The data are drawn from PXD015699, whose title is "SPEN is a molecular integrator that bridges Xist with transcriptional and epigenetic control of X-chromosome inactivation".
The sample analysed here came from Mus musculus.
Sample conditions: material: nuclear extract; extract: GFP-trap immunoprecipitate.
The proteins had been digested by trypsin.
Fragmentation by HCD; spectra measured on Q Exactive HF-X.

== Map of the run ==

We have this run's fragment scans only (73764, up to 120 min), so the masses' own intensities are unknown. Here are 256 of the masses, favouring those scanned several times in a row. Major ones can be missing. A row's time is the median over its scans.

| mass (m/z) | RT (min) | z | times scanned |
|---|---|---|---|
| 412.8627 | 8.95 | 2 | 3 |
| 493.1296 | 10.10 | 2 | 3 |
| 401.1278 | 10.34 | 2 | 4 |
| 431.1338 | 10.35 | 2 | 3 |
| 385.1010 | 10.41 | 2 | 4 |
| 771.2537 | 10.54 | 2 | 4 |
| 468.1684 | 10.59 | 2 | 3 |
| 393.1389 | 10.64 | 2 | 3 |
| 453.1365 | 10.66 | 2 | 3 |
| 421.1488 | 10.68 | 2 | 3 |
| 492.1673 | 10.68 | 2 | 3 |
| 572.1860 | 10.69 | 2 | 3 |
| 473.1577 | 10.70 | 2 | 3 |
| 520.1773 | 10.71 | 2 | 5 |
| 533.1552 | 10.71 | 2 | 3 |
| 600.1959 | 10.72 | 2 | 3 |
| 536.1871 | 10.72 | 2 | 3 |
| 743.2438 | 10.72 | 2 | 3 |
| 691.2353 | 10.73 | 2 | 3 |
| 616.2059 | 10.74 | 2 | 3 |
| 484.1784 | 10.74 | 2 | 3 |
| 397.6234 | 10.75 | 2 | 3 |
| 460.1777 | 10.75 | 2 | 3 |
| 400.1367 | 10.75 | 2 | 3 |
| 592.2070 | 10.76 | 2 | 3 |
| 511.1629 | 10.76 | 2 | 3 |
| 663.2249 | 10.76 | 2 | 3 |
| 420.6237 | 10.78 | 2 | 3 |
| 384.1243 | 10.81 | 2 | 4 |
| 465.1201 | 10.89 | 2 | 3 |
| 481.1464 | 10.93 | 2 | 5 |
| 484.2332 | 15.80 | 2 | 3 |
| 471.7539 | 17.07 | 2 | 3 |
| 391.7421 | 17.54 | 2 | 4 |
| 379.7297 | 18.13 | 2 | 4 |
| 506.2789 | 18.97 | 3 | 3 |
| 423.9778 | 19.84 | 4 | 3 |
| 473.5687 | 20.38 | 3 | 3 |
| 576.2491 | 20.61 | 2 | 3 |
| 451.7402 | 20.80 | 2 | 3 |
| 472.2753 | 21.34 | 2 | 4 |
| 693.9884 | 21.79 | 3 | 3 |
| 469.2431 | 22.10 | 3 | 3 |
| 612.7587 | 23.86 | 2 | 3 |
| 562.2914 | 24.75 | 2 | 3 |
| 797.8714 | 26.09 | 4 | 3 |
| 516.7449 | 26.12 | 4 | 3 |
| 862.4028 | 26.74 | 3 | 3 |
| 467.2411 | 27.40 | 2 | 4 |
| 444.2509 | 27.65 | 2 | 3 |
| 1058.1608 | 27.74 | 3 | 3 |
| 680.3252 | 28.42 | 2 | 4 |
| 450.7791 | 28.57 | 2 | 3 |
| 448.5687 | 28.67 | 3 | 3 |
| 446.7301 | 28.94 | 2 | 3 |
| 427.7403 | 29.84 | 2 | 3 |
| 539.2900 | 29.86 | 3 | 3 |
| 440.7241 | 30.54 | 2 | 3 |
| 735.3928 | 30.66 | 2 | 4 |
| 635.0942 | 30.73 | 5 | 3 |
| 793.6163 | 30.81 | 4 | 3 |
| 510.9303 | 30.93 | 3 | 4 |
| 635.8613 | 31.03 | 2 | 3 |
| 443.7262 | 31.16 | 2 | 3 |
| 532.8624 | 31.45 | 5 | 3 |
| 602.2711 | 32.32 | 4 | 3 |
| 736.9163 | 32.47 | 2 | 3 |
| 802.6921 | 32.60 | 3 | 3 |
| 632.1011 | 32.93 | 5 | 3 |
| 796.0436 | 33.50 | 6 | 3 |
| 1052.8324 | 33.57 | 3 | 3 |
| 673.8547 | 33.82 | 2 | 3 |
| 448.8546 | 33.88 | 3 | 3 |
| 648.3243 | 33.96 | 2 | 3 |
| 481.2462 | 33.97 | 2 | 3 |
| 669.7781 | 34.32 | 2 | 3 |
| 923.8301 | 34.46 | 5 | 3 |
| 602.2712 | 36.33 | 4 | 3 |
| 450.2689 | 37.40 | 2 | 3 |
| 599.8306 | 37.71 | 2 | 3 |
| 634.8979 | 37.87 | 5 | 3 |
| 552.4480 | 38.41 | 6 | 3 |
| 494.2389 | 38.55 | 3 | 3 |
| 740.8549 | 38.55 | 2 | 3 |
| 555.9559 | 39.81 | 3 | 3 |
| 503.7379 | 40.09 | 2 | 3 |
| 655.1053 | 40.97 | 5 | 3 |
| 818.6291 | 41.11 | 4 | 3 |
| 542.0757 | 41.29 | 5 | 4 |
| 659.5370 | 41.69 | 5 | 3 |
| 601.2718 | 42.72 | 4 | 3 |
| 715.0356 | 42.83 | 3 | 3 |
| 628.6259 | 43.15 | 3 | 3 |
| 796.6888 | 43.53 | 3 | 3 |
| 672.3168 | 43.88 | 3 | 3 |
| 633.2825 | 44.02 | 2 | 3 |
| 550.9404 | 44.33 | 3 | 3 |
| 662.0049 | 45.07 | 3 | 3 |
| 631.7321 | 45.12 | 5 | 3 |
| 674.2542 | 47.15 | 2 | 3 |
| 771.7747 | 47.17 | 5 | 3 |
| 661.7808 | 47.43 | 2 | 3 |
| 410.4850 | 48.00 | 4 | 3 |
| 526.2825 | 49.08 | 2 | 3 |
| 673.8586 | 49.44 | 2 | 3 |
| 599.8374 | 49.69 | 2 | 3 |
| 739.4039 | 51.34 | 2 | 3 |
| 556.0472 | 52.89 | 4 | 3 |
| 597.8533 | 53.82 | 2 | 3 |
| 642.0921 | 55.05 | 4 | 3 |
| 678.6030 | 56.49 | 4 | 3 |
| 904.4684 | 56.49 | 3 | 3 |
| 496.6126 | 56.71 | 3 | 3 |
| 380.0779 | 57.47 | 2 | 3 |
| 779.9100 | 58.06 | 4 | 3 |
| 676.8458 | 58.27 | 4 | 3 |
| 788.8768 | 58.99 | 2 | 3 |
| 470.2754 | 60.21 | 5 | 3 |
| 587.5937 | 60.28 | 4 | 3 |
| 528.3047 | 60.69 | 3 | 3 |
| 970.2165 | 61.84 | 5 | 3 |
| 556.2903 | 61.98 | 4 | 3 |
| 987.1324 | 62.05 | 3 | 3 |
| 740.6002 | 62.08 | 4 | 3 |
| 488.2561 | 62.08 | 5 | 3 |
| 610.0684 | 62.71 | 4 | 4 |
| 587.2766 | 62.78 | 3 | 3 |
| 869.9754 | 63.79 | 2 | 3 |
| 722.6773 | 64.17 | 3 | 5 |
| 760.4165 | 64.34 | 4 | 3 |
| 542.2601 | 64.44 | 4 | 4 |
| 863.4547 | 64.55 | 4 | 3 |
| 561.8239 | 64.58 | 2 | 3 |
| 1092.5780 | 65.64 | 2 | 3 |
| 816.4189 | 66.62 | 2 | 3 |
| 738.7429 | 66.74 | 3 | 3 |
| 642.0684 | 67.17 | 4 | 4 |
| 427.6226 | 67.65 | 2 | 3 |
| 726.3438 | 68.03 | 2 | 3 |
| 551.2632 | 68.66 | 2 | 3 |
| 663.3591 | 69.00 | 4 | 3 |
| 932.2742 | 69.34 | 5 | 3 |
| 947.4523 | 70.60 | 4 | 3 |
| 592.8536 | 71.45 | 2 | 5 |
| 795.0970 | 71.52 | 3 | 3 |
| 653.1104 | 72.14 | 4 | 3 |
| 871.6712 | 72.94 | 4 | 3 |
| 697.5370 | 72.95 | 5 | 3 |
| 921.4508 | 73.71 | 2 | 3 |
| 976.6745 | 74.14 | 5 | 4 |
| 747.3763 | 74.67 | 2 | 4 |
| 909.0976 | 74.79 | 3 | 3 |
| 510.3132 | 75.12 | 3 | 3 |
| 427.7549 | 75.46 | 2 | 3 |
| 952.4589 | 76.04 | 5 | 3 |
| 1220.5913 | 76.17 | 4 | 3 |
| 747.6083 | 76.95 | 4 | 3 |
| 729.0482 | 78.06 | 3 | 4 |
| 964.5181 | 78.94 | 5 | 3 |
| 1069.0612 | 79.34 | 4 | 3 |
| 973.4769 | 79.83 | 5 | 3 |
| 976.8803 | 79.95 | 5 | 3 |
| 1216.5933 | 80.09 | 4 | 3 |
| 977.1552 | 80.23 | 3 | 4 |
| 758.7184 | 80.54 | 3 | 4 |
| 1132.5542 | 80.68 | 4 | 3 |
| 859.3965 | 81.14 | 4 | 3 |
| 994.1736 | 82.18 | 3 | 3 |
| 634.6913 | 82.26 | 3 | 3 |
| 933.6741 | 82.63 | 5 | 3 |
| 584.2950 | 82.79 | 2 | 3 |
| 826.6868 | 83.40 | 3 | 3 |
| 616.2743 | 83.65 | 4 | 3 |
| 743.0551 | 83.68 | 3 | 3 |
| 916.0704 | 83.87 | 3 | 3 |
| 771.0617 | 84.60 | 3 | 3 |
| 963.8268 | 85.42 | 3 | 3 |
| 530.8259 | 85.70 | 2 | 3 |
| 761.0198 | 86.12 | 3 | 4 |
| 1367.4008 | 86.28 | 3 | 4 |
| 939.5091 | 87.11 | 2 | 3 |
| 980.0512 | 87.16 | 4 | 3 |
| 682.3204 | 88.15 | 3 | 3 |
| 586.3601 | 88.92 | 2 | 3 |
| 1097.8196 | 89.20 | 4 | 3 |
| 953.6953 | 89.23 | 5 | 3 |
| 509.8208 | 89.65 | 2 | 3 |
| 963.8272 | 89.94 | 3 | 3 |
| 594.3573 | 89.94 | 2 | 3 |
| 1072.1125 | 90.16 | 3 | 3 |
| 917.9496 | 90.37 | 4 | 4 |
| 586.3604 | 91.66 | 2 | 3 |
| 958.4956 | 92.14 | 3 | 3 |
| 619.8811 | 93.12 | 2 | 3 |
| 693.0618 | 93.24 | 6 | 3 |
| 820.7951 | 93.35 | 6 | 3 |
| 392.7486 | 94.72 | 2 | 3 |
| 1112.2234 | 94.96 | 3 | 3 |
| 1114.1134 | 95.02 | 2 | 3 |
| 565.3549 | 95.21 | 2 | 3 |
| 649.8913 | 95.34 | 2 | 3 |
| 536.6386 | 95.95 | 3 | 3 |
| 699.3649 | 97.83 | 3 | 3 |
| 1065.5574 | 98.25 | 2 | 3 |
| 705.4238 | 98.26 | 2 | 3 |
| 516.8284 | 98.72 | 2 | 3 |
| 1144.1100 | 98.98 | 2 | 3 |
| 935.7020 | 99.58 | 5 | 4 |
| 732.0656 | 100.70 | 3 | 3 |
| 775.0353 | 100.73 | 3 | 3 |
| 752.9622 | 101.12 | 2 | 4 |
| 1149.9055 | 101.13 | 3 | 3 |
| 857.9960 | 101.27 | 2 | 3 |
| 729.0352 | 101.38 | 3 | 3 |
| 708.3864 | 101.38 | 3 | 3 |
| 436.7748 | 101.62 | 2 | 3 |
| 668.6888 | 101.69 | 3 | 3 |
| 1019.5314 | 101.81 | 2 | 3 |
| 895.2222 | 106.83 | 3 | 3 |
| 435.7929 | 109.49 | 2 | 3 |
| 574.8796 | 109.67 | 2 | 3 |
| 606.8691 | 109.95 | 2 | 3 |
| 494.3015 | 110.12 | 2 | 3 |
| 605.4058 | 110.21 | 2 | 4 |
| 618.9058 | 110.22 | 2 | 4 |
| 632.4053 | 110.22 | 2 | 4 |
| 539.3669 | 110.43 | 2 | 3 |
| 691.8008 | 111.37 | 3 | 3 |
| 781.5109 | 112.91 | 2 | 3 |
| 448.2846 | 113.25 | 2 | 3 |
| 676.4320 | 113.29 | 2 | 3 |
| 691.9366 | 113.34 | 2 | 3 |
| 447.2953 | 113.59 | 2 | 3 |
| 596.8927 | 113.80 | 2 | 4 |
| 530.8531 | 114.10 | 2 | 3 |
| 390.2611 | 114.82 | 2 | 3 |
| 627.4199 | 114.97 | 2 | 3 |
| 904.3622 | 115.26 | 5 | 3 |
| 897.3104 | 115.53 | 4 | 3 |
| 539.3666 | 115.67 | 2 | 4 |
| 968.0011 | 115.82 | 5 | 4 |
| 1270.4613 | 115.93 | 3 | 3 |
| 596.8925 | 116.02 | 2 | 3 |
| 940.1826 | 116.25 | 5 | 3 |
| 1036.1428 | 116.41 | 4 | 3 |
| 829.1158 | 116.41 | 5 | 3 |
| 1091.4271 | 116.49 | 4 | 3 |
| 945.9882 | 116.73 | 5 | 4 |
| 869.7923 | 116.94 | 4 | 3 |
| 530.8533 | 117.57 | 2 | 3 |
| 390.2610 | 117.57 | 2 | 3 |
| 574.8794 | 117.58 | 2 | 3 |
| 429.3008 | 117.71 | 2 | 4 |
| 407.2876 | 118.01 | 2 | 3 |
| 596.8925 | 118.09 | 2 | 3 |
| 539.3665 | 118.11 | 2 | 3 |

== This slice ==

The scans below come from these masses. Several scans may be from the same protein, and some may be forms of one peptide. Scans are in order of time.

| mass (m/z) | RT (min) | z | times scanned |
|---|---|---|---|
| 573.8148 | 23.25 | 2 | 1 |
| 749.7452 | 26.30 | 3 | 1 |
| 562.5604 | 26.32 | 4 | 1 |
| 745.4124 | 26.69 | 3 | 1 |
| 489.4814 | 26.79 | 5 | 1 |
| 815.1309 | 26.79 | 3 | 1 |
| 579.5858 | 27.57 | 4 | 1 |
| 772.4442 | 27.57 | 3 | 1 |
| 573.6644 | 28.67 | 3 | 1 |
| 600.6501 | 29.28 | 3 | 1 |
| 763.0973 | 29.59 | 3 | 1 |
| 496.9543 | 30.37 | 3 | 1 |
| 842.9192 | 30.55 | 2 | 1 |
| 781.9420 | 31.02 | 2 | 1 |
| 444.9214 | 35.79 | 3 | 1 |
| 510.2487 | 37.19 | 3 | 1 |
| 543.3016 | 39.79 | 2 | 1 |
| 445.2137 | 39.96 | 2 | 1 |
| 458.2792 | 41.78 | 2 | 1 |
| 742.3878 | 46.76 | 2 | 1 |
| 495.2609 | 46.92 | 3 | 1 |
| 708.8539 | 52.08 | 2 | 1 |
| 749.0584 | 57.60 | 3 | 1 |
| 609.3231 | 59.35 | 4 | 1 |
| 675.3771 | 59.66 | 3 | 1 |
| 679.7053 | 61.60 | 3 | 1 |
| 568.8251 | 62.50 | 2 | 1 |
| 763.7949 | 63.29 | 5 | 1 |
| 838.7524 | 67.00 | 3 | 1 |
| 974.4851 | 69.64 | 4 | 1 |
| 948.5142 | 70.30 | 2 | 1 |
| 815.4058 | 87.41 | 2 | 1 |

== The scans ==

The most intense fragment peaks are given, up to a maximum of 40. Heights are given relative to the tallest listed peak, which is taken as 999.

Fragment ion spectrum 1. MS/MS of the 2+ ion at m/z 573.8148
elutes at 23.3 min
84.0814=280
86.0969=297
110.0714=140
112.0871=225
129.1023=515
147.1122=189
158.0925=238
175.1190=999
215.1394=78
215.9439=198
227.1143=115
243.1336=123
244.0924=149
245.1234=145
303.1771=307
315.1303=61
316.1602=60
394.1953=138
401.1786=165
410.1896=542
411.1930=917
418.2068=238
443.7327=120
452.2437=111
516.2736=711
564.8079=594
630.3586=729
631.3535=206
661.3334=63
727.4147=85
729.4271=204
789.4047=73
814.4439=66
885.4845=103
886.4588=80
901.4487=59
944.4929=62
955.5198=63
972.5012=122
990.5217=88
Candidate peptides:
- SSSRVPLSASR - confident
Source protein: Kinesin-like protein KIFC1 (Kifc1, Q9QWT9)
Fragment assignments:
175.1190 → y(1)
630.3586 → y(6)
729.4271 → y(7)
418.2068 → b(4)
727.4147 → b(7)
814.4439 → b(8)
885.4845 → b(9)
972.5012 → b(10)
158.0925 → y(1)-NH3
245.1234 → y(2)-NH3
316.1602 → y(3)-NH3
516.2736 → y(5)-NH3
955.5198 → y(9)-NH3
244.0924 → b(3)-H2O
401.1786 → b(4)-NH3
564.8079 → prec-H2O^2+
86.0969 → Imm-L/I
112.0871 → Imm-R-NH3

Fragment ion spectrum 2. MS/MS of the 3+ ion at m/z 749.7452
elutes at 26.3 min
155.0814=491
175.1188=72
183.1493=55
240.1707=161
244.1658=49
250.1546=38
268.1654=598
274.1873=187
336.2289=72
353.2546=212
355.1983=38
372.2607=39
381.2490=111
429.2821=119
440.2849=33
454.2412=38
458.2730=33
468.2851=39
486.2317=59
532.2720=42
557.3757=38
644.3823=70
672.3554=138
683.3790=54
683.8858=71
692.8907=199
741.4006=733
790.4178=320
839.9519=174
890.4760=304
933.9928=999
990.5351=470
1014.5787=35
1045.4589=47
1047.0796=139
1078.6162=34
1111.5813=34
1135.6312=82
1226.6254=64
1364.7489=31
Candidate peptides:
- GPLLSTVSQTQGHNAAQKGPKK - confident
Source protein: a variant or close relative of Kinesin-like protein KIFC1 (Kifc1, Q9QWT9)
Fragment assignments:
372.2607 → y(3)
429.2821 → y(4)
557.3757 → y(5)
1078.6162 → y(10)
1135.6312 → y(11)
1364.7489 → y(13)
790.4178 → y(15)^2+
839.9519 → y(16)^2+
890.4760 → y(17)^2+
933.9928 → y(18)^2+
990.5351 → y(19)^2+
1047.0796 → y(20)^2+
155.0814 → b(2)
268.1654 → b(3)
381.2490 → b(4)
468.2851 → b(5)
250.1546 → b(3)-H2O
240.1707 → a(3)
353.2546 → a(4)
440.2849 → a(5)

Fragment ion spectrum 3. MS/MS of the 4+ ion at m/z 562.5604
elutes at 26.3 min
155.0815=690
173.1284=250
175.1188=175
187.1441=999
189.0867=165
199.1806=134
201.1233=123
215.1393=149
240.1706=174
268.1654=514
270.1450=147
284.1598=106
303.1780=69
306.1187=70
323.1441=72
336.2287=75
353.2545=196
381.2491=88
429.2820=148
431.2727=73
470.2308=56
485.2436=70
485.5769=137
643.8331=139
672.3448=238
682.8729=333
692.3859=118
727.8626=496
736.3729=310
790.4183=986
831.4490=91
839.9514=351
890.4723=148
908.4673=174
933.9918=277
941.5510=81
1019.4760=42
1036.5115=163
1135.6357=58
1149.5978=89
Same neutral mass as scan 2, at another charge and at about the same time. Recurring here: scan 2's b(3), b(4), y(4), y(11), y(15)^2+, y(16)^2+, y(17)^2+ and y(18)^2+.
Candidate peptides:
- GPLLSTVSQTQGHNAAQKGPKK - fairly confident
Source protein: a variant or close relative of Kinesin-like protein KIFC1 (Kifc1, Q9QWT9)
Fragment assignments:
429.2820 → y(4)
941.5510 → y(9)
1135.6357 → y(11)
682.8729 → y(13)^2+
790.4183 → y(15)^2+
839.9514 → y(16)^2+
890.4723 → y(17)^2+
933.9918 → y(18)^2+
155.0815 → b(2)
268.1654 → b(3)
381.2491 → b(4)
240.1706 → a(3)
353.2545 → a(4)
173.1284 → internal LS-CO
189.0867 → internal ST
201.1233 → internal LS
323.1441 → internal QGH

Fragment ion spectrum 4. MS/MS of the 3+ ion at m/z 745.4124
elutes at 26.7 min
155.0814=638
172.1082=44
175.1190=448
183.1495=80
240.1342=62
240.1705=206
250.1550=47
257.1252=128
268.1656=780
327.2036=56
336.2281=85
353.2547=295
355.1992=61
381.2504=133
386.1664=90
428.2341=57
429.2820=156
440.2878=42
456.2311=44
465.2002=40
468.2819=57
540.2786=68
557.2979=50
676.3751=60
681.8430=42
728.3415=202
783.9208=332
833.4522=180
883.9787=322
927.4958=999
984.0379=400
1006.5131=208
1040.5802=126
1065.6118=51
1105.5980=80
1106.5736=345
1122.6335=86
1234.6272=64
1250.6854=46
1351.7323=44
Candidate peptides:
- GPLLSTVSQTQGHTAAQKGPKK - confident
Source protein: Kinesin-like protein KIFC1 (Kifc1, Q9QWT9)
Fragment assignments:
429.2820 → y(4)
1065.6118 → y(10)
1122.6335 → y(11)
1250.6854 → y(12)
1351.7323 → y(13)
676.3751 → y(13)^2+
783.9208 → y(15)^2+
833.4522 → y(16)^2+
883.9787 → y(17)^2+
927.4958 → y(18)^2+
984.0379 → y(19)^2+
1040.5802 → y(20)^2+
155.0814 → b(2)
268.1656 → b(3)
381.2504 → b(4)
468.2819 → b(5)
250.1550 → b(3)-H2O
240.1705 → a(3)
353.2547 → a(4)
440.2878 → a(5)

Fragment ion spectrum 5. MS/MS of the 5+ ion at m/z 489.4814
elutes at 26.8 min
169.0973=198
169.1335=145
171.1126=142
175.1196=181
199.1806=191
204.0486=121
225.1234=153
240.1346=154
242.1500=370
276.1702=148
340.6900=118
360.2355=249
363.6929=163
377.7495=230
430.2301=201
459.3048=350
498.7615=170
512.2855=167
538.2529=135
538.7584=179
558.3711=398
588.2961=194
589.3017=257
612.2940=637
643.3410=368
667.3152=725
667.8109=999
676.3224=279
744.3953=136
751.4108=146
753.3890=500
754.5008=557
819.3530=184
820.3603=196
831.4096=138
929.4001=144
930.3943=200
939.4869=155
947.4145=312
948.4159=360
Candidate peptides:
- SQKPAPAAPAQKPGTSTAPVVVGKR - fairly confident
Source protein: a variant or close relative of Kinesin-like protein KIFC1 (Kifc1, Q9QWT9)
Fragment assignments:
175.1196 → y(1)
360.2355 → y(3)
459.3048 → y(4)
558.3711 → y(5)
754.5008 → y(7)
377.7495 → y(7)^2+
512.2855 → b(5)
340.6900 → b(7)^2+
751.4108 → b(8)
240.1346 → internal APA

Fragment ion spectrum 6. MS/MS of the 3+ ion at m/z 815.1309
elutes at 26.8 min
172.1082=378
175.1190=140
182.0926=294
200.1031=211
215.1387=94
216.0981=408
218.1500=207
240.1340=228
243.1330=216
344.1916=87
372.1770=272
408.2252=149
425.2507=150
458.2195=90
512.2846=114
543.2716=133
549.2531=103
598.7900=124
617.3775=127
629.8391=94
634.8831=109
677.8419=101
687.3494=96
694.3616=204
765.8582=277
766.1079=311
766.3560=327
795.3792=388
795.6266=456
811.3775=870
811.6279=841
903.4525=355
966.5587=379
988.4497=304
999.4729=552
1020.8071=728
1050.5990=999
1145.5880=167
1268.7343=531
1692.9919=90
Candidate peptides:
- SQKPAPAAPAQKPGTSTAPVVVGKR - fairly confident
Source protein: a variant or close relative of Kinesin-like protein KIFC1 (Kifc1, Q9QWT9)
Fragment assignments:
175.1190 → y(1)
1268.7343 → y(13)
1692.9919 → y(17)
966.5587 → y(20)^2+
1050.5990 → y(22)^2+
216.0981 → b(2)
344.1916 → b(3)
512.2846 → b(5)
172.1082 → y(3)-NH3^2+
240.1340 → internal APA
408.2252 → internal PAPAA
425.2507 → internal QKPA

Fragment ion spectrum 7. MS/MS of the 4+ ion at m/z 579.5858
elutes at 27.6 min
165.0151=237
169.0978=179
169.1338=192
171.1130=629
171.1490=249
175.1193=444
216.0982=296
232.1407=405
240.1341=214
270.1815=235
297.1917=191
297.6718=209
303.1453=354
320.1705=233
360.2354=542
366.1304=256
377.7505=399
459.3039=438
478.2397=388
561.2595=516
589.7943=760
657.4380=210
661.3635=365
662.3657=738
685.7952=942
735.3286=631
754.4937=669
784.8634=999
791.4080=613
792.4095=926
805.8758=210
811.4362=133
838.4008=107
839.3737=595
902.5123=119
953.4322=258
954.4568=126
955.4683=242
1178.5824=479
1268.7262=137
Candidate peptides:
- SQKPAPAAPAKPGTSTAPVVVGKR - fairly confident
Source protein: a variant or close relative of Kinesin-like protein KIFC1 (Kifc1, Q9QWT9)
Fragment assignments:
175.1193 → y(1)
360.2354 → y(3)
459.3039 → y(4)
657.4380 → y(6)
754.4937 → y(7)
377.7505 → y(7)^2+
1268.7262 → y(13)
216.0982 → b(2)
662.3657 → b(7)-H2O
240.1341 → internal APA
297.1917 → internal KPA

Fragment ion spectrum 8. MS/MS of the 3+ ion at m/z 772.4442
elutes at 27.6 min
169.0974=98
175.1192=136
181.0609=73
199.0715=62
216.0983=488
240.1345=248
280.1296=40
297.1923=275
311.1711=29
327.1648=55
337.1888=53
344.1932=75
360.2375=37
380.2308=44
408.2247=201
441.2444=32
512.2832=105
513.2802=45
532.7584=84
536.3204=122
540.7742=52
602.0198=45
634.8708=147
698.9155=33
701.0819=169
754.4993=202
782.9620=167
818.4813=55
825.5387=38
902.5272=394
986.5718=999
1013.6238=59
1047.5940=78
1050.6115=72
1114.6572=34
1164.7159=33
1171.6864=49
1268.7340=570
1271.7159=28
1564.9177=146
Same neutral mass as scan 7, at another charge and at about the same time. The peaks in common include scan 7's b(2), y(1), y(3), y(7) and y(13).
Candidate peptides:
- SQKPAPAAPAKPGTSTAPVVVGKR - confident
Source protein: a variant or close relative of Kinesin-like protein KIFC1 (Kifc1, Q9QWT9)
Fragment assignments:
175.1192 → y(1)
360.2375 → y(3)
754.4993 → y(7)
825.5387 → y(8)
1114.6572 → y(11)
1171.6864 → y(12)
1268.7340 → y(13)
634.8708 → y(13)^2+
698.9155 → y(14)^2+
1564.9177 → y(16)
782.9620 → y(16)^2+
818.4813 → y(17)^2+
902.5272 → y(19)^2+
986.5718 → y(21)^2+
1050.6115 → y(22)^2+
216.0983 → b(2)
344.1932 → b(3)
441.2444 → b(4)
512.2832 → b(5)
1047.5940 → b(11)
199.0715 → b(2)-NH3
327.1648 → b(3)-NH3
169.0974 → internal PA
240.1345 → internal APA
297.1923 → internal KPA
311.1711 → internal APAA
337.1888 → internal PAPA
408.2247 → internal PAPAA
536.3204 → internal PAAPAK

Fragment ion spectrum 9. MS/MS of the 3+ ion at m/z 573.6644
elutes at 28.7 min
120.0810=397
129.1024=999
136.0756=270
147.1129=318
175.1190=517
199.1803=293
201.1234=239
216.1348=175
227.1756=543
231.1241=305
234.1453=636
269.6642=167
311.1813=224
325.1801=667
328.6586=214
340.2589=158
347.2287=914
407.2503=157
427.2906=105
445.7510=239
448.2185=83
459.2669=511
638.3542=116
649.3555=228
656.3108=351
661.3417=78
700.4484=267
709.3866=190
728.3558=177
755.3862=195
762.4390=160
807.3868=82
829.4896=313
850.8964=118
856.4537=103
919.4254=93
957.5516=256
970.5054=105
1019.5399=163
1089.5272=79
Candidate peptides:
- RLHNQLQELKGNIR - confident
Source protein: Kinesin-like protein KIFC1 (Kifc1, Q9QWT9)
Fragment assignments:
175.1190 → y(1)
459.2669 → y(4)
700.4484 → y(6)
829.4896 → y(7)
957.5516 → y(8)
407.2503 → b(3)
649.3555 → b(5)
325.1801 → b(5)^2+
762.4390 → b(6)
445.7510 → b(7)^2+
1019.5399 → b(8)

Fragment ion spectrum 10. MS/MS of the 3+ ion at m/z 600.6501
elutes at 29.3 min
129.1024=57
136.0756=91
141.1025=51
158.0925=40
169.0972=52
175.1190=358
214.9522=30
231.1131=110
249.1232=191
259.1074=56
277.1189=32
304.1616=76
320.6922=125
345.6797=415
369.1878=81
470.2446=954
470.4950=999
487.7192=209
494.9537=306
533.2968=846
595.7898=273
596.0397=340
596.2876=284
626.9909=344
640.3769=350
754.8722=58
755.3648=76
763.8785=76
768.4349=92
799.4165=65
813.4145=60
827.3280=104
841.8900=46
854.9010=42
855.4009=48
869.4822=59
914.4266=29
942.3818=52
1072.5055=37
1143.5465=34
Candidate peptides:
- SDDRRSTLTGAPAPTVR - fairly confident
Source protein: Kinesin-like protein KIFC1 (Kifc1, Q9QWT9)
Fragment assignments:
175.1190 → y(1)
640.3769 → y(6)
320.6922 → y(6)^2+
768.4349 → y(8)
869.4822 → y(9)
494.9537 → y(14)^3+
533.2968 → y(15)^3+
763.8785 → b(15)^2+
813.4145 → b(16)^2+
158.0925 → y(1)-NH3
914.4266 → b(8)-NH3
1072.5055 → b(10)-NH3
1143.5465 → b(11)-NH3
754.8722 → b(15)-H2O^2+
755.3648 → b(15)-NH3^2+

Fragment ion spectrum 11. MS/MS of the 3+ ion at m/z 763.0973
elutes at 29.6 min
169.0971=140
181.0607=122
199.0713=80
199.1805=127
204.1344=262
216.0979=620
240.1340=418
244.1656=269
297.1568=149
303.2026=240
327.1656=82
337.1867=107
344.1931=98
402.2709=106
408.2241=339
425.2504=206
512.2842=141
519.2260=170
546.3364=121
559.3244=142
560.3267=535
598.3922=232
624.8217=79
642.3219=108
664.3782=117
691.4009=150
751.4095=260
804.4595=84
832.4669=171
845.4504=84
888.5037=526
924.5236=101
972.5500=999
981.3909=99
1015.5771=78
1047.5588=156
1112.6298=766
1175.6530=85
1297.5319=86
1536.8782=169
Relative to scan 5, this peptide measures about 156.10 Da lighter. The peaks in common include scan 5's b(5) and b(8). Shifted by that mass: scan 5's y(3) to 204.1344 (y(2) here), y(4) to 303.2026 (y(3) here), y(5) to 402.2709 (y(4) here), y(7) to 598.3922 (y(6) here).
Candidate peptides:
- SQKPAPAAPAQKPGTSTAPVVVGK - confident
Source protein: a variant or close relative of Kinesin-like protein KIFC1 (Kifc1, Q9QWT9)
Fragment assignments:
204.1344 → y(2)
303.2026 → y(3)
402.2709 → y(4)
598.3922 → y(6)
1015.5771 → y(11)
1112.6298 → y(12)
1536.8782 → y(16)
804.4595 → y(17)^2+
888.5037 → y(19)^2+
972.5500 → y(21)^2+
691.4009 → y(22)^3+
216.0979 → b(2)
344.1931 → b(3)
512.2842 → b(5)
751.4095 → b(8)
1047.5588 → b(11)
1175.6530 → b(12)
845.4504 → b(18)^2+
199.0713 → b(2)-NH3
327.1656 → b(3)-NH3
169.0971 → internal PA
240.1340 → internal APA
297.1568 → internal PAQ
337.1867 → internal PAPA
408.2241 → internal PAPAA
425.2504 → internal QKPA

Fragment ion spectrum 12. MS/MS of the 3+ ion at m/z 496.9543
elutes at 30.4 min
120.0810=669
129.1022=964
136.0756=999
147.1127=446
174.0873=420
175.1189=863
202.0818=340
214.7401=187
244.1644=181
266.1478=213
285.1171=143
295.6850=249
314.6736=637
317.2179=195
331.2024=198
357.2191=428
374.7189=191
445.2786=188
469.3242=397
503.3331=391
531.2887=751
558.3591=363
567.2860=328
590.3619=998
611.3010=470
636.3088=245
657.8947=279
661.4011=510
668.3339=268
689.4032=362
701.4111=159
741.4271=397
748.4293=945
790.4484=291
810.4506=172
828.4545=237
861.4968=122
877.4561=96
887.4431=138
Candidate peptides:
- SSSRLPLSASSLKR - confident
Source protein: a variant or close relative of Kinesin-like protein KIFC1 (Kifc1, Q9QWT9)
Fragment assignments:
175.1189 → y(1)
503.3331 → y(4)
590.3619 → y(5)
295.6850 → y(5)^2+
661.4011 → y(6)
331.2024 → y(6)^2+
748.4293 → y(7)
374.7189 → y(7)^2+
657.8947 → y(12)^2+
701.4111 → y(13)^2+
531.2887 → b(5)
266.1478 → b(5)^2+
314.6736 → b(6)^2+
741.4271 → b(7)
828.4545 → b(8)
810.4506 → b(8)-H2O

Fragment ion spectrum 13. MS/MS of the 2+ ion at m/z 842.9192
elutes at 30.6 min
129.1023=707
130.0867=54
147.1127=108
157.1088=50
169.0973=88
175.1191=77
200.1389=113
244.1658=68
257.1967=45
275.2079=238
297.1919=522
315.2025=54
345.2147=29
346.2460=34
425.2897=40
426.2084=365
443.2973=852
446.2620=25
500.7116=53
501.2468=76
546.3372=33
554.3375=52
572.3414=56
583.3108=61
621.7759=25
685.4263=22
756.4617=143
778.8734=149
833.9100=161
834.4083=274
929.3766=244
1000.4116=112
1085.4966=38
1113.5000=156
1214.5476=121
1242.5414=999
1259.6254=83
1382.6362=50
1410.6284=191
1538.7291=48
Candidate peptides:
- RGPDQMEDALEPAKK - confident
Source protein: Kinesin-like protein KIFC1 (Kifc1, Q9QWT9)
Fragment assignments:
147.1127 → y(1)
275.2079 → y(2)
346.2460 → y(3)
443.2973 → y(4)
572.3414 → y(5)
685.4263 → y(6)
756.4617 → y(7)
1259.6254 → y(11)
426.2084 → b(4)
929.3766 → b(8)
1000.4116 → b(9)
500.7116 → b(9)^2+
1113.5000 → b(10)
1242.5414 → b(11)
621.7759 → b(11)^2+
1410.6284 → b(13)
1538.7291 → b(14)
129.1023 → y(1)-H2O
130.0867 → y(1)-NH3
257.1967 → y(2)-H2O
425.2897 → y(4)-H2O
1214.5476 → a(11)
1382.6362 → a(13)
833.9100 → prec-H2O^2+
834.4083 → prec-NH3^2+
169.0973 → internal PA
200.1389 → internal AK
297.1919 → internal PAK

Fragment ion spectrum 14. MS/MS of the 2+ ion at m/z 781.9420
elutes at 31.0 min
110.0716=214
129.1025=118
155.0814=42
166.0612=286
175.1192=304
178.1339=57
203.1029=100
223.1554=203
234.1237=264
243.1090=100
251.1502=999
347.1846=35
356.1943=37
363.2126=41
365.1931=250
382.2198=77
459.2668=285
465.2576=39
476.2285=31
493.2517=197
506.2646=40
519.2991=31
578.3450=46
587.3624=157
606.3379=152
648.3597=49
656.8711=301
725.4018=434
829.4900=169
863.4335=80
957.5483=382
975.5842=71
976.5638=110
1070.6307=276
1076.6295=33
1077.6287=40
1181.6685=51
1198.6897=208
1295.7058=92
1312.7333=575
Relative to scan 9, this peptide measures about 156.10 Da lighter. Recurring here: that scan's y(1), y(4), y(7) and y(8). Moved by the same mass: scan 9's b(3) to 251.1502 (b(2) here), b(5) to 493.2517 (b(4) here), b(6) to 606.3379 (b(5) here), b(8) to 863.4335 (b(7) here).
Candidate peptides:
- LHNQLQELKGNIR - confident
Source protein: Kinesin-like protein KIFC1 (Kifc1, Q9QWT9)
Fragment assignments:
175.1192 → y(1)
459.2668 → y(4)
587.3624 → y(5)
829.4900 → y(7)
957.5483 → y(8)
1070.6307 → y(9)
1198.6897 → y(10)
1312.7333 → y(11)
656.8711 → y(11)^2+
725.4018 → y(12)^2+
251.1502 → b(2)
365.1931 → b(3)
493.2517 → b(4)
606.3379 → b(5)
863.4335 → b(7)
1181.6685 → y(10)-NH3
1295.7058 → y(11)-NH3
648.3597 → y(11)-NH3^2+
347.1846 → b(3)-H2O
476.2285 → b(4)-NH3
223.1554 → a(2)
465.2576 → a(4)
578.3450 → a(5)
243.1090 → internal NQ
356.1943 → internal NQL
110.0716 → Imm-H

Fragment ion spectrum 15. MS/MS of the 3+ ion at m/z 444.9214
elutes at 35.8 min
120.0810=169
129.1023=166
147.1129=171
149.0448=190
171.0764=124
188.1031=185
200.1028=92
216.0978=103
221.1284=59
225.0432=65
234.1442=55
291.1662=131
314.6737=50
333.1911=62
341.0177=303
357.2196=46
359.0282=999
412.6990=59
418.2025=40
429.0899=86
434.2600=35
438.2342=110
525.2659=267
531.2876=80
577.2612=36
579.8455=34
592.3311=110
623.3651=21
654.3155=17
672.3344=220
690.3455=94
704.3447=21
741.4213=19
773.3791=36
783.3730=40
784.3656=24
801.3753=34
Against scan 12, this peptide measures about 156.10 Da lighter. The peaks in common include scan 12's b(5), b(6)^2+ and b(7). Shifted by that mass, divided by the ion's charge: scan 12's y(5) to 434.2600 (y(4) here), y(7) to 592.3311 (y(6) here), y(12)^2+ to 579.8455 (y(11)^2+ here), y(13)^2+ to 623.3651 (y(12)^2+ here).
Candidate peptides:
- SSSRLPLSASSLK - fairly confident
Source protein: a variant or close relative of Kinesin-like protein KIFC1 (Kifc1, Q9QWT9)
Fragment assignments:
147.1129 → y(1)
434.2600 → y(4)
592.3311 → y(6)
579.8455 → y(11)^2+
623.3651 → y(12)^2+
418.2025 → b(4)
531.2876 → b(5)
314.6737 → b(6)^2+
741.4213 → b(7)
129.1023 → y(1)-H2O
Probable co-eluting peptide: NTFSFGSK [z=2] - b(2) 216.0978, y(2) 234.1442, y(3) 291.1662, y(4) 438.2342, y(5) 525.2659, y(6) 672.3344, y(7) 773.3791

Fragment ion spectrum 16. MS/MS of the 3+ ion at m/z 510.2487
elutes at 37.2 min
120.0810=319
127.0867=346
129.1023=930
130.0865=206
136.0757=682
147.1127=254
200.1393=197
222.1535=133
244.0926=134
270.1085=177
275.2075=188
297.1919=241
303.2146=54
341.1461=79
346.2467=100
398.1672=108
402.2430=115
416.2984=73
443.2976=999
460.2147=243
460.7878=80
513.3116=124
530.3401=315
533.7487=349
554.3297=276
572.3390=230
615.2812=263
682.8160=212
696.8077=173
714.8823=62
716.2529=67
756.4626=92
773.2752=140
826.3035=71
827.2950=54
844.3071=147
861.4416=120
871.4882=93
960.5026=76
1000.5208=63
Relative to scan 13, the neutral mass is about 156.10 Da lighter. Shared peaks include that scan's y(1), y(2), y(3), y(4), y(5) and y(7). Moved by the same mass: that scan's b(4) to 270.1085 (b(3) here), b(8) to 773.2752 (b(7) here), b(9) to 844.3071 (b(8) here).
Candidate peptides:
- GPDQMEDALEPAKK - confident
Source protein: Kinesin-like protein KIFC1 (Kifc1, Q9QWT9)
Fragment assignments:
147.1127 → y(1)
275.2075 → y(2)
346.2467 → y(3)
443.2976 → y(4)
222.1535 → y(4)^2+
572.3390 → y(5)
756.4626 → y(7)
871.4882 → y(8)
1000.5208 → y(9)
270.1085 → b(3)
398.1672 → b(4)
773.2752 → b(7)
844.3071 → b(8)
129.1023 → y(1)-H2O
130.0865 → y(1)-NH3
554.3297 → y(5)-H2O
826.3035 → b(8)-H2O
827.2950 → b(8)-NH3
682.8160 → b(13)-H2O^2+
127.0867 → a(2)
200.1393 → internal AK
244.0926 → internal DQ
297.1919 → internal PAK
341.1461 → internal PDQ
716.2529 → internal PDQMED

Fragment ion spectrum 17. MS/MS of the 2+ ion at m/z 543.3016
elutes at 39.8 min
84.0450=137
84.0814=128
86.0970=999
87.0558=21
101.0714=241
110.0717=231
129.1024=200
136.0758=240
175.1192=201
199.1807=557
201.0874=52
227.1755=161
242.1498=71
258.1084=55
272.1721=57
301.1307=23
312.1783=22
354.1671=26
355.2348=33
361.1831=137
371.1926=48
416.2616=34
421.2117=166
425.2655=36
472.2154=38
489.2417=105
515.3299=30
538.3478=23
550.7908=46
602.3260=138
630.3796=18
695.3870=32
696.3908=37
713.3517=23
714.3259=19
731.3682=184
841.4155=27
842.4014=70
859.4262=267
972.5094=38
Candidate peptides:
- LLQELQGER - confident
Source protein: Kinesin-like protein KIFC1 (Kifc1, Q9QWT9)
Fragment assignments:
175.1192 → y(1)
361.1831 → y(3)
489.2417 → y(4)
602.3260 → y(5)
731.3682 → y(6)
859.4262 → y(7)
972.5094 → y(8)
227.1755 → b(2)
355.2348 → b(3)
472.2154 → y(4)-NH3
713.3517 → y(6)-H2O
841.4155 → y(7)-H2O
842.4014 → y(7)-NH3
421.2117 → y(7)-H2O^2+
199.1807 → a(2)
242.1498 → internal LQ
258.1084 → internal QE
371.1926 → internal LQE
84.0450 → Imm-E-H2O
86.0970 → Imm-L/I
101.0714 → Imm-Q

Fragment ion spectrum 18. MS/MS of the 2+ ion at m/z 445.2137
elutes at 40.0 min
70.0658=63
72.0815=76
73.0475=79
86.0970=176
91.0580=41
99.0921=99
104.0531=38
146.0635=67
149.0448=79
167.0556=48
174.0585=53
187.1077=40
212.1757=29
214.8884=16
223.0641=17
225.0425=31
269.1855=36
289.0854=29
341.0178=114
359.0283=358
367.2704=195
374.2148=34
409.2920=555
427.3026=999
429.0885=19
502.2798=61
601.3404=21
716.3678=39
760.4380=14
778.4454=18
Candidate peptides:
- (+42.01)-MDVQAQR - fairly confident
Source protein: Kinesin-like protein KIFC1 (Kifc1, Q9QWT9)
Fragment assignments:
374.2148 → y(3)
601.3404 → y(5)
716.3678 → y(6)
174.0585 → b(1)
289.0854 → b(2)
146.0635 → a(1)
72.0815 → Imm-V
104.0531 → Imm-M

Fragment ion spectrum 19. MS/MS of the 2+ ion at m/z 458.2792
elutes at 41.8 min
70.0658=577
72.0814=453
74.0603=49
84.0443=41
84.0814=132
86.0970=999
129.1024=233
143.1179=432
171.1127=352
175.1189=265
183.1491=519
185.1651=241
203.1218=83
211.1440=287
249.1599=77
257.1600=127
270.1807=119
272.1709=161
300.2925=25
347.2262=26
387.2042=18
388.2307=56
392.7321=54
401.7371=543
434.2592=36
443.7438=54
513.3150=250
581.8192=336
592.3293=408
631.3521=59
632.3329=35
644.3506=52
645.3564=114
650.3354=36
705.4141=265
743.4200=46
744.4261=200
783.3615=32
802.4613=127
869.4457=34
Candidate peptides:
- LPLSASSLK - confident
Source protein: a variant or close relative of Kinesin-like protein KIFC1 (Kifc1, Q9QWT9)
Fragment assignments:
347.2262 → y(3)
434.2592 → y(4)
592.3293 → y(6)
705.4141 → y(7)
802.4613 → y(8)
401.7371 → y(8)^2+
211.1440 → b(2)
129.1024 → y(1)-H2O
392.7321 → y(8)-H2O^2+
183.1491 → a(2)
70.0658 → Imm-P
84.0814 → Imm-K-NH3
86.0970 → Imm-L/I

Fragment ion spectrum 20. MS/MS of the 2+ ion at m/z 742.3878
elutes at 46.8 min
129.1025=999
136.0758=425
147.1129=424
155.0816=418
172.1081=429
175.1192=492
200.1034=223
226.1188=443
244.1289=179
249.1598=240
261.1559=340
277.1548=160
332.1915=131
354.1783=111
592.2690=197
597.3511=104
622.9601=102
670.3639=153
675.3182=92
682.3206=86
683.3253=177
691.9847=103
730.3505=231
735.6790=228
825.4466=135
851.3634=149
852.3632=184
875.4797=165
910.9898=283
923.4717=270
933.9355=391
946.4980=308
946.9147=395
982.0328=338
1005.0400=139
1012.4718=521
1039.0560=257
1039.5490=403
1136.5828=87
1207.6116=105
Candidate peptides:
- LYANVYYHITAR - fairly confident
Source protein: Chromosome alignment-maintaining phosphoprotein 1 (Champ1, Q8K327)
Fragment assignments:
175.1192 → y(1)
597.3511 → y(5)
923.4717 → y(7)
1136.5828 → y(9)
1207.6116 → y(10)
277.1548 → b(2)
249.1598 → a(2)
136.0758 → Imm-Y

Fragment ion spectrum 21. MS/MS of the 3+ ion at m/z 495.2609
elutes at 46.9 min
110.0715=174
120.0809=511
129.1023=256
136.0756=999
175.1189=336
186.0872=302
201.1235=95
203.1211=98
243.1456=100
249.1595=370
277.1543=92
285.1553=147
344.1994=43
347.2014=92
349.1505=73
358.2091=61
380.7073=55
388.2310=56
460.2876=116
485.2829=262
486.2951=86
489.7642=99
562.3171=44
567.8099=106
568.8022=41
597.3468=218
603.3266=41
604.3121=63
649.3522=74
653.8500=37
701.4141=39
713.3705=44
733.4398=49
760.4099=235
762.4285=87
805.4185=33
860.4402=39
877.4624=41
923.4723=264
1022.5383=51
The same neutral mass as scan 20, at another charge and at about the same time. Recurring here: that scan's b(2), y(1), y(5) and y(7).
Candidate peptides:
- LYANVYYHITAR - confident
Source protein: Chromosome alignment-maintaining phosphoprotein 1 (Champ1, Q8K327)
Fragment assignments:
175.1189 → y(1)
347.2014 → y(3)
460.2876 → y(4)
597.3468 → y(5)
760.4099 → y(6)
380.7073 → y(6)^2+
923.4723 → y(7)
1022.5383 → y(8)
604.3121 → y(10)^2+
277.1543 → b(2)
249.1595 → a(2)
186.0872 → internal AN
285.1553 → internal ANV
349.1505 → internal YAN
110.0715 → Imm-H
136.0756 → Imm-Y

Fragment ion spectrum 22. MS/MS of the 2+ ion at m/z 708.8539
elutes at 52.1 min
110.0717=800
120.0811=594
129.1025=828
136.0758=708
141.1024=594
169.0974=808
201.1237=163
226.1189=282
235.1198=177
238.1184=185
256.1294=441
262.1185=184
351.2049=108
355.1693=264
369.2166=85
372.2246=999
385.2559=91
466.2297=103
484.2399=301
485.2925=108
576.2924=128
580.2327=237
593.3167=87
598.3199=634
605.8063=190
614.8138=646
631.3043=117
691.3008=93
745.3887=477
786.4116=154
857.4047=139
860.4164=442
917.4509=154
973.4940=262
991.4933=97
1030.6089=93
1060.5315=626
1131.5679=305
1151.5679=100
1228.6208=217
Candidate peptides:
- TSPASLDFPEPQK - confident
Source protein: Chromosome alignment-maintaining phosphoprotein 1 (Champ1, Q8K327)
Fragment assignments:
372.2246 → y(3)
598.3199 → y(5)
745.3887 → y(6)
860.4164 → y(7)
973.4940 → y(8)
1060.5315 → y(9)
1131.5679 → y(10)
1228.6208 → y(11)
614.8138 → y(11)^2+
129.1025 → y(1)-H2O
484.2399 → y(4)-NH3
605.8063 → y(11)-H2O^2+
141.1024 → internal PA-CO
169.0974 → internal PA
201.1237 → internal SL
226.1189 → internal PQ
238.1184 → internal SPA-H2O
256.1294 → internal SPA
369.2166 → internal PASL
631.3043 → internal PASLDF
120.0811 → Imm-F

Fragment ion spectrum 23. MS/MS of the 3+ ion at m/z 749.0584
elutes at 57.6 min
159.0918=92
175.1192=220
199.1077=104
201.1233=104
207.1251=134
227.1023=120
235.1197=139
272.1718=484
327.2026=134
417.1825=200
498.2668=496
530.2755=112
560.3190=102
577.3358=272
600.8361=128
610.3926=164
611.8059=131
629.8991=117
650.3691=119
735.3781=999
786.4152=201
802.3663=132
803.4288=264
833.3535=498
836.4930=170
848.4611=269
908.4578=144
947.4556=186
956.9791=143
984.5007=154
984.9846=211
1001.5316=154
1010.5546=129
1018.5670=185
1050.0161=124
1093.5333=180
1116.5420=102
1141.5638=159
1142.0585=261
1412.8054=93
Candidate peptides:
- KSTLFPEPTKAVLPAS(+79.97)PEPR - confident
Source protein: Chromosome alignment-maintaining phosphoprotein 1 (Champ1, Q8K327)
Fragment assignments:
175.1192 → y(1)
272.1718 → y(2)
498.2668 → y(4)
833.3535 → y(7)
417.1825 → y(7)^2+
1116.5420 → y(10)
908.4578 → y(16)^2+
159.0918 → b(3)^2+
577.3358 → b(5)
803.4288 → b(7)
1001.5316 → b(9)
600.8361 → b(11)^2+
650.3691 → b(12)^2+
1412.8054 → b(13)
735.3781 → y(7)-H3PO4
848.4611 → y(8)-H3PO4
1018.5670 → y(10)-H3PO4
199.1077 → b(2)-NH3
207.1251 → b(4)-NH3^2+
984.5007 → b(9)-NH3
227.1023 → internal PE
327.2026 → internal PTK
610.3926 → internal PTKAVL

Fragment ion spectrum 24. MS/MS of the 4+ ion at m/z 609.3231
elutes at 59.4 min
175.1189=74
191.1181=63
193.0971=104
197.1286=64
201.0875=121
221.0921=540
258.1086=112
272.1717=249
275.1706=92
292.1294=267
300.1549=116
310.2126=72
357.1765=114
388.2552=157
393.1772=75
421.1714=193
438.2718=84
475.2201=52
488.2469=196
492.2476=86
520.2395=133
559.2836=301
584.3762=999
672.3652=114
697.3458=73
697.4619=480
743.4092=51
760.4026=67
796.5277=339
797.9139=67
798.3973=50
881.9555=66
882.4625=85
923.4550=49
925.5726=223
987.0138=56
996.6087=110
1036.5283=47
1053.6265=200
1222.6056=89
Candidate peptides:
- KPSPAESPELWKPFPAIASEPR - confident
Source protein: Chromosome alignment-maintaining phosphoprotein 1 (Champ1, Q8K327)
Fragment assignments:
175.1189 → y(1)
272.1717 → y(2)
488.2469 → y(4)
559.2836 → y(5)
672.3652 → y(6)
743.4092 → y(7)
697.3458 → b(7)
923.4550 → b(9)
1036.5283 → b(10)
1222.6056 → b(11)
797.9139 → b(14)^2+
881.9555 → b(16)^2+
882.4625 → b(16)^2+ isotope
Probable co-eluting peptide: YGAEVIPVLQK [z=2] - b(2) 221.0921, y(2) 275.1706, b(3) 292.1294, y(3) 388.2552, b(4) 421.1714, b(5) 520.2395, y(5) 584.3762, y(6) 697.4619, y(7) 796.5277, y(8) 925.5726, y(9) 996.6087, y(10) 1053.6265

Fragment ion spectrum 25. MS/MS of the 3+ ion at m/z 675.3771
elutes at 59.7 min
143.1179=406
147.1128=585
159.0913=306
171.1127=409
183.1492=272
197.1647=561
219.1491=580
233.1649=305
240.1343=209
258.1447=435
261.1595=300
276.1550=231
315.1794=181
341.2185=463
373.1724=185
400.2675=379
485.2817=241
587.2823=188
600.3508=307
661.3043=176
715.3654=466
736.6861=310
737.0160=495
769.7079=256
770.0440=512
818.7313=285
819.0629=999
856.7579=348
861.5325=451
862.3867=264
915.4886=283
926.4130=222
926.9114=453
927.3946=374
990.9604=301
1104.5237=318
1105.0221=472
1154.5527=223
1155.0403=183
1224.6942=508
Candidate peptides:
- VASDIWKPVLSIDAEPRK - confident
Source protein: Chromosome alignment-maintaining phosphoprotein 1 (Champ1, Q8K327)
Fragment assignments:
147.1128 → y(1)
400.2675 → y(3)
600.3508 → y(5)
915.4886 → y(8)
1224.6942 → y(11)
171.1127 → b(2)
258.1447 → b(3)
373.1724 → b(4)
240.1343 → b(3)-H2O
143.1179 → a(2)
159.0913 → Imm-W

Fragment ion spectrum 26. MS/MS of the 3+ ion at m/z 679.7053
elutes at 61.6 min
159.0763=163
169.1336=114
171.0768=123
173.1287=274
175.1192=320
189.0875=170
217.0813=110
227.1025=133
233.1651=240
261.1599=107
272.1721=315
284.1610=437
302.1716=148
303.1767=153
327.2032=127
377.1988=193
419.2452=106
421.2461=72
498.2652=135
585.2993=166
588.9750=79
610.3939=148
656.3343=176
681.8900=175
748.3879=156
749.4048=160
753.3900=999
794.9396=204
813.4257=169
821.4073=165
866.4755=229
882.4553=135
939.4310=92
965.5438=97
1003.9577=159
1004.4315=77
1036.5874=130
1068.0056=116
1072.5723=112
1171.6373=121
Compared with scan 23, the neutral mass is about 208.06 Da lighter. Recurring here: that scan's y(1), y(2) and y(4).
Candidate peptides:
- STLFPEPTKAVLPASPEPR - confident
Source protein: Chromosome alignment-maintaining phosphoprotein 1 (Champ1, Q8K327)
Fragment assignments:
175.1192 → y(1)
272.1721 → y(2)
498.2652 → y(4)
585.2993 → y(5)
656.3343 → y(6)
753.3900 → y(7)
377.1988 → y(7)^2+
866.4755 → y(8)
965.5438 → y(9)
1036.5874 → y(10)
681.8900 → y(13)^2+
794.9396 → y(15)^2+
189.0875 → b(2)
302.1716 → b(3)
1072.5723 → b(10)
1171.6373 → b(11)
171.0768 → b(2)-H2O
284.1610 → b(3)-H2O
159.0763 → internal AS
227.1025 → internal PE
233.1651 → internal LF-CO
261.1599 → internal LF
327.2032 → internal PTK
610.3939 → internal PTKAVL

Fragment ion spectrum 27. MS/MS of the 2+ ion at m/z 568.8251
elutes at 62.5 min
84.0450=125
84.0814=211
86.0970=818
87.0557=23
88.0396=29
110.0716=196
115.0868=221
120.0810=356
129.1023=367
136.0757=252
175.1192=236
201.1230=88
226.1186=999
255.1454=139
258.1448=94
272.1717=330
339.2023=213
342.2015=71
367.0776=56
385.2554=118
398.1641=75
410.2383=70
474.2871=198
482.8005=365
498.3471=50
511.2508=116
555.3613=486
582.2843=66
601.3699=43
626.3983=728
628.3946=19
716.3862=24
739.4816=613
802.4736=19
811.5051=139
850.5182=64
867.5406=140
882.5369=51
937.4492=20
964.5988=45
Candidate peptides:
- GDPQLAGLIPR - confident
Source protein: a variant or close relative of Kinesin-like protein KIFC1 (Kifc1, Q9QWT9)
Fragment assignments:
175.1192 → y(1)
272.1717 → y(2)
385.2554 → y(3)
555.3613 → y(5)
626.3983 → y(6)
739.4816 → y(7)
867.5406 → y(8)
964.5988 → y(9)
482.8005 → y(9)^2+
398.1641 → b(4)
511.2508 → b(5)
582.2843 → b(6)
255.1454 → y(2)-NH3
850.5182 → y(8)-NH3
474.2871 → y(9)-NH3^2+
226.1186 → internal PQ
339.2023 → internal PQL
410.2383 → internal PQLA
84.0450 → Imm-Q-NH3
86.0970 → Imm-L/I
88.0396 → Imm-D

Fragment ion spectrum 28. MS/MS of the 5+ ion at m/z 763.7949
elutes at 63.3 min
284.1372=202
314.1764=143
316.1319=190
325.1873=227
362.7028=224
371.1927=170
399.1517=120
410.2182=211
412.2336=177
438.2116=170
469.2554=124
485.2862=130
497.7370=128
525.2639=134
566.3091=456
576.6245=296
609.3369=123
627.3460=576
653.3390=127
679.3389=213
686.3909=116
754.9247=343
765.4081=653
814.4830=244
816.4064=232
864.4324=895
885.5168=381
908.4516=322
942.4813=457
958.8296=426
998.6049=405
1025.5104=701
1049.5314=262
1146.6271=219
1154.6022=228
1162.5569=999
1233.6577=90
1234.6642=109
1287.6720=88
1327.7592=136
Candidate peptides:
- SSKPVQPMSPGPWKPIPSVSPGPWKPAPSMSTASWK - fairly confident
Source protein: Chromosome alignment-maintaining phosphoprotein 1 (Champ1, Q8K327)
Fragment assignments:
679.3389 → y(6)
497.7370 → y(9)^2+
1162.5569 → y(11)
525.2639 → y(14)^3+
864.4324 → y(16)^2+
576.6245 → y(16)^3+
1049.5314 → y(20)^2+
1154.6022 → y(22)^2+
627.3460 → b(6)
314.1764 → b(6)^2+
362.7028 → b(7)^2+
609.3369 → b(6)-H2O
284.1372 → internal PW
316.1319 → internal PMS
325.1873 → internal PVQ
371.1927 → internal PSVS
412.2336 → internal PWK
438.2116 → internal PGPW
469.2554 → internal GPWK
566.3091 → internal PGPWK

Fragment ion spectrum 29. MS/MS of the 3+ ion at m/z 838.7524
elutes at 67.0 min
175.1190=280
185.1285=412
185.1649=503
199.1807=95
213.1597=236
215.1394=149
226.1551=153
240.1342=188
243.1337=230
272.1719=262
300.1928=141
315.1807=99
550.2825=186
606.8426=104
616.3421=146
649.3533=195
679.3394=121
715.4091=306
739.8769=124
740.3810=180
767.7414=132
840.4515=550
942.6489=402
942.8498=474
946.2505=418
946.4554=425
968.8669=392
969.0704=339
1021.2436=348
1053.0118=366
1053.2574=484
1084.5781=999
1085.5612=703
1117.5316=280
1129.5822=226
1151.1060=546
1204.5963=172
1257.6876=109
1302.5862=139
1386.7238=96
Against scan 24, this peptide measures about 79.97 Da heavier. Recurring here: that scan's y(1) and y(2). Moved by the same mass: scan 24's b(11) to 1302.5862.
Candidate peptides:
- KPSPAES(+79.97)PELWKPFPAIASEPR - tentative
- KPS(+79.97)PAESPELWKPFPAIASEPR - doubtful
Positional isomers that this scan does not fully resolve.
Source protein: Chromosome alignment-maintaining phosphoprotein 1 (Champ1, Q8K327), if the peptide is right
Fragment assignments (top candidate):
175.1190 → y(1)
272.1719 → y(2)
840.4515 → y(8)
1084.5781 → y(10)
606.8426 → y(11)^2+
1053.0118 → y(18)^2+
226.1551 → b(2)
1302.5862 → b(11)
679.3394 → b(7)-H3PO4
1204.5963 → b(11)-H3PO4

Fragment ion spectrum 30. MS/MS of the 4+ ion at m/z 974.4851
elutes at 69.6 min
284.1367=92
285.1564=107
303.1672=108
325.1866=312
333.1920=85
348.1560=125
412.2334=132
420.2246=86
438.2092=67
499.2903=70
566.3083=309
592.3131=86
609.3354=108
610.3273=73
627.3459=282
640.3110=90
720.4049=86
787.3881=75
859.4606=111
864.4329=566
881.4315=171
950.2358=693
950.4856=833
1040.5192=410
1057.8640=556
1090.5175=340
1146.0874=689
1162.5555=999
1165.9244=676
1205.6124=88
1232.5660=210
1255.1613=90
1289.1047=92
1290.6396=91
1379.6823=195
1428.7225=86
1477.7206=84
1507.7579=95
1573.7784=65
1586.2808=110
Relative to scan 28, this peptide measures about 79.97 Da heavier. Shared peaks include scan 28's b(6), y(11) and y(16)^2+.
Candidate peptides:
- SSKPVQPMSPGPWKPIPSVS(+79.97)PGPWKPAPSMSTASWK - leaning
- SSKPVQPMSPGPWKPIPS(+79.97)VSPGPWKPAPSMSTASWK - doubtful
Positional isomers that this scan does not fully resolve.
Source protein: Chromosome alignment-maintaining phosphoprotein 1 (Champ1, Q8K327)
Fragment assignments (top candidate):
333.1920 → y(2)
420.2246 → y(3)
592.3131 → y(5)
1162.5555 → y(11)
1290.6396 → y(12)
1573.7784 → y(14)
787.3881 → y(14)^2+
864.4329 → y(16)^2+
1428.7225 → y(26)^2+
1586.2808 → y(29)^2+
1057.8640 → y(29)^3+
1165.9244 → y(32)^3+
303.1672 → b(3)
499.2903 → b(5)
627.3459 → b(6)
1379.6823 → b(13)
1507.7579 → b(14)
859.4606 → b(16)^2+
1040.5192 → y(20)-H3PO4^2+
285.1564 → b(3)-H2O
609.3354 → b(6)-H2O
610.3273 → b(6)-NH3
325.1866 → internal PVQ
412.2334 → internal PWK
566.3083 → internal PGPWK
640.3110 → internal PVQPMS

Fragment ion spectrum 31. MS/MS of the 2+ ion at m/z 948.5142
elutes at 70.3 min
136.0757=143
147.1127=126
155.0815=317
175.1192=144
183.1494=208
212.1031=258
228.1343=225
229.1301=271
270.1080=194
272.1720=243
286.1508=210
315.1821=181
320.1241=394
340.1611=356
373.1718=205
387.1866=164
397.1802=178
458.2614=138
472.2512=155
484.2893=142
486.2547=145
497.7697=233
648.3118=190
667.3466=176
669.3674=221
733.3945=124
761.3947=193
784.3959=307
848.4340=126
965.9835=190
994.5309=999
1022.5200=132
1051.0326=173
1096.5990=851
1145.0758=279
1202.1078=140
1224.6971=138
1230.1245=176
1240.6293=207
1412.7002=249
Relative to scan 25, this peptide measures about 128.10 Da lighter. The peaks in common include that scan's b(4). Moved by the same mass: that scan's y(3) to 272.1720 (y(2) here), y(5) to 472.2512 (y(4) here), y(11) to 1096.5990 (y(10) here).
Candidate peptides:
- VASDIWKPVLSIDAEPR - fairly confident
Source protein: Chromosome alignment-maintaining phosphoprotein 1 (Champ1, Q8K327)
Fragment assignments:
175.1192 → y(1)
272.1720 → y(2)
472.2512 → y(4)
1096.5990 → y(10)
1224.6971 → y(11)
373.1718 → b(4)
486.2547 → b(5)
458.2614 → a(5)
Probable co-eluting peptide: GDFFPPERPQQLPHGLGGIGMGLGPGGQPIDANHLSK [z=4] - y(1) 147.1127, b(3) 320.1241, y(4) 484.2893, y(6) 669.3674, y(7) 784.3959, y(9) 994.5309, b(12) 1412.7002

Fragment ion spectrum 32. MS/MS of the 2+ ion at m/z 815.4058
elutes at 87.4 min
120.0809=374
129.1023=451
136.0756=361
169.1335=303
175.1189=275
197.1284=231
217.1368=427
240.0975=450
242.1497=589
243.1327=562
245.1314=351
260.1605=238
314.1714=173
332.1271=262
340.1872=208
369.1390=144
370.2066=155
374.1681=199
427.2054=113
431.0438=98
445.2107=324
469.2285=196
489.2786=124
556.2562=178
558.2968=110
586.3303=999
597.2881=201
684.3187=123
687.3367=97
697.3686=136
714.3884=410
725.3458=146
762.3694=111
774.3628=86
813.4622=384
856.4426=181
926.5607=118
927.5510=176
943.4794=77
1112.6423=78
Candidate peptides:
- LMEALESPLEEQQI - confident
Source protein: Chromosome alignment-maintaining phosphoprotein 1 (Champ1, Q8K327)
Fragment assignments:
260.1605 → y(2)
856.4426 → y(7)
943.4794 → y(8)
245.1314 → b(2)
374.1681 → b(3)
445.2107 → b(4)
558.2968 → b(5)
687.3367 → b(6)
774.3628 → b(7)
242.1497 → y(2)-H2O
243.1327 → y(2)-NH3
370.2066 → y(3)-H2O
427.2054 → b(4)-H2O
217.1368 → a(2)
314.1714 → internal EAL
332.1271 → internal MEA
340.1872 → internal PLE
469.2285 → internal PLEE
597.2881 → internal PLEEQ
725.3458 → internal PLEEQQ

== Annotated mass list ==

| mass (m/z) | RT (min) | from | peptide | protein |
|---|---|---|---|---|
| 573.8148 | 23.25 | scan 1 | SSSRVPLSASR | Kifc1 |
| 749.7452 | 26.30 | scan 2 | GPLLSTVSQTQGHNAAQKGPKK | a variant or close relative of Kifc1 |
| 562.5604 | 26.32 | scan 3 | GPLLSTVSQTQGHNAAQKGPKK | a variant or close relative of Kifc1 |
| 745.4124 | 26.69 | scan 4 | GPLLSTVSQTQGHTAAQKGPKK | Kifc1 |
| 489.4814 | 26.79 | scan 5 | SQKPAPAAPAQKPGTSTAPVVVGKR | a variant or close relative of Kifc1 |
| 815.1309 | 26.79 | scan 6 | SQKPAPAAPAQKPGTSTAPVVVGKR | a variant or close relative of Kifc1 |
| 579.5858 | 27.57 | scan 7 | SQKPAPAAPAKPGTSTAPVVVGKR | a variant or close relative of Kifc1 |
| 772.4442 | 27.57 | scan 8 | SQKPAPAAPAKPGTSTAPVVVGKR | a variant or close relative of Kifc1 |
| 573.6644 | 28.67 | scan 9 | RLHNQLQELKGNIR | Kifc1 |
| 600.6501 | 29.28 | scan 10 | SDDRRSTLTGAPAPTVR | Kifc1 |
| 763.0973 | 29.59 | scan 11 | SQKPAPAAPAQKPGTSTAPVVVGK | a variant or close relative of Kifc1 |
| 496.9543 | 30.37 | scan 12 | SSSRLPLSASSLKR | a variant or close relative of Kifc1 |
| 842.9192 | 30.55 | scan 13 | RGPDQMEDALEPAKK | Kifc1 |
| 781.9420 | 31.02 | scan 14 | LHNQLQELKGNIR | Kifc1 |
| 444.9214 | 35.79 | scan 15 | SSSRLPLSASSLK | a variant or close relative of Kifc1 |
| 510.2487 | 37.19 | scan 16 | GPDQMEDALEPAKK | Kifc1 |
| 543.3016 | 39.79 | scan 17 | LLQELQGER | Kifc1 |
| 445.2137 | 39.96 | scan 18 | (+42.01)-MDVQAQR | Kifc1 |
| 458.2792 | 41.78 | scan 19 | LPLSASSLK | a variant or close relative of Kifc1 |
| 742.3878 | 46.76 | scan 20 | LYANVYYHITAR | Champ1 |
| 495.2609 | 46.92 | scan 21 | LYANVYYHITAR | Champ1 |
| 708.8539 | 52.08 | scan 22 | TSPASLDFPEPQK | Champ1 |
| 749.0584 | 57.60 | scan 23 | KSTLFPEPTKAVLPAS(+79.97)PEPR | Champ1 |
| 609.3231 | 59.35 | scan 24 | KPSPAESPELWKPFPAIASEPR | Champ1 |
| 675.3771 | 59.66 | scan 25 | VASDIWKPVLSIDAEPRK | Champ1 |
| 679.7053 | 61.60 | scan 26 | STLFPEPTKAVLPASPEPR | Champ1 |
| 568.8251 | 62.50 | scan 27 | GDPQLAGLIPR | a variant or close relative of Kifc1 |
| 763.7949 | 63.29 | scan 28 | SSKPVQPMSPGPWKPIPSVSPGPWKPAPSMSTASWK | Champ1 |
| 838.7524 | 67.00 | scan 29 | KPSPAES(+79.97)PELWKPFPAIASEPR (uncertain) | Champ1, if the peptide is right |
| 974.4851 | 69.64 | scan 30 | SSKPVQPMSPGPWKPIPSVS(+79.97)PGPWKPAPSMSTASWK (site uncertain) | Champ1 |
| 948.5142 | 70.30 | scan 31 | VASDIWKPVLSIDAEPR | Champ1 |
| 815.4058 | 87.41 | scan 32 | LMEALESPLEEQQI | Champ1 |

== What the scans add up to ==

- Scans 1, 2, 3, 4, 5, 6, 7, 8, 9, 10, 11, 12, 13, 14, 15, 16, 17, 18, 19 and 27: 17 peptides of Kinesin-like protein KIFC1 (Kifc1, Q9QWT9) or of its close relatives.
- Scans 20, 21, 22, 23, 24, 25, 26, 28, 30, 31 and 32: 9 peptides of Chromosome alignment-maintaining phosphoprotein 1 (Champ1, Q8K327). These scans cover residues 73-84, 270-291, 326-361, 447-459, 500-536 and 789-802 of its 802 residues. Scan 29 may belong here too.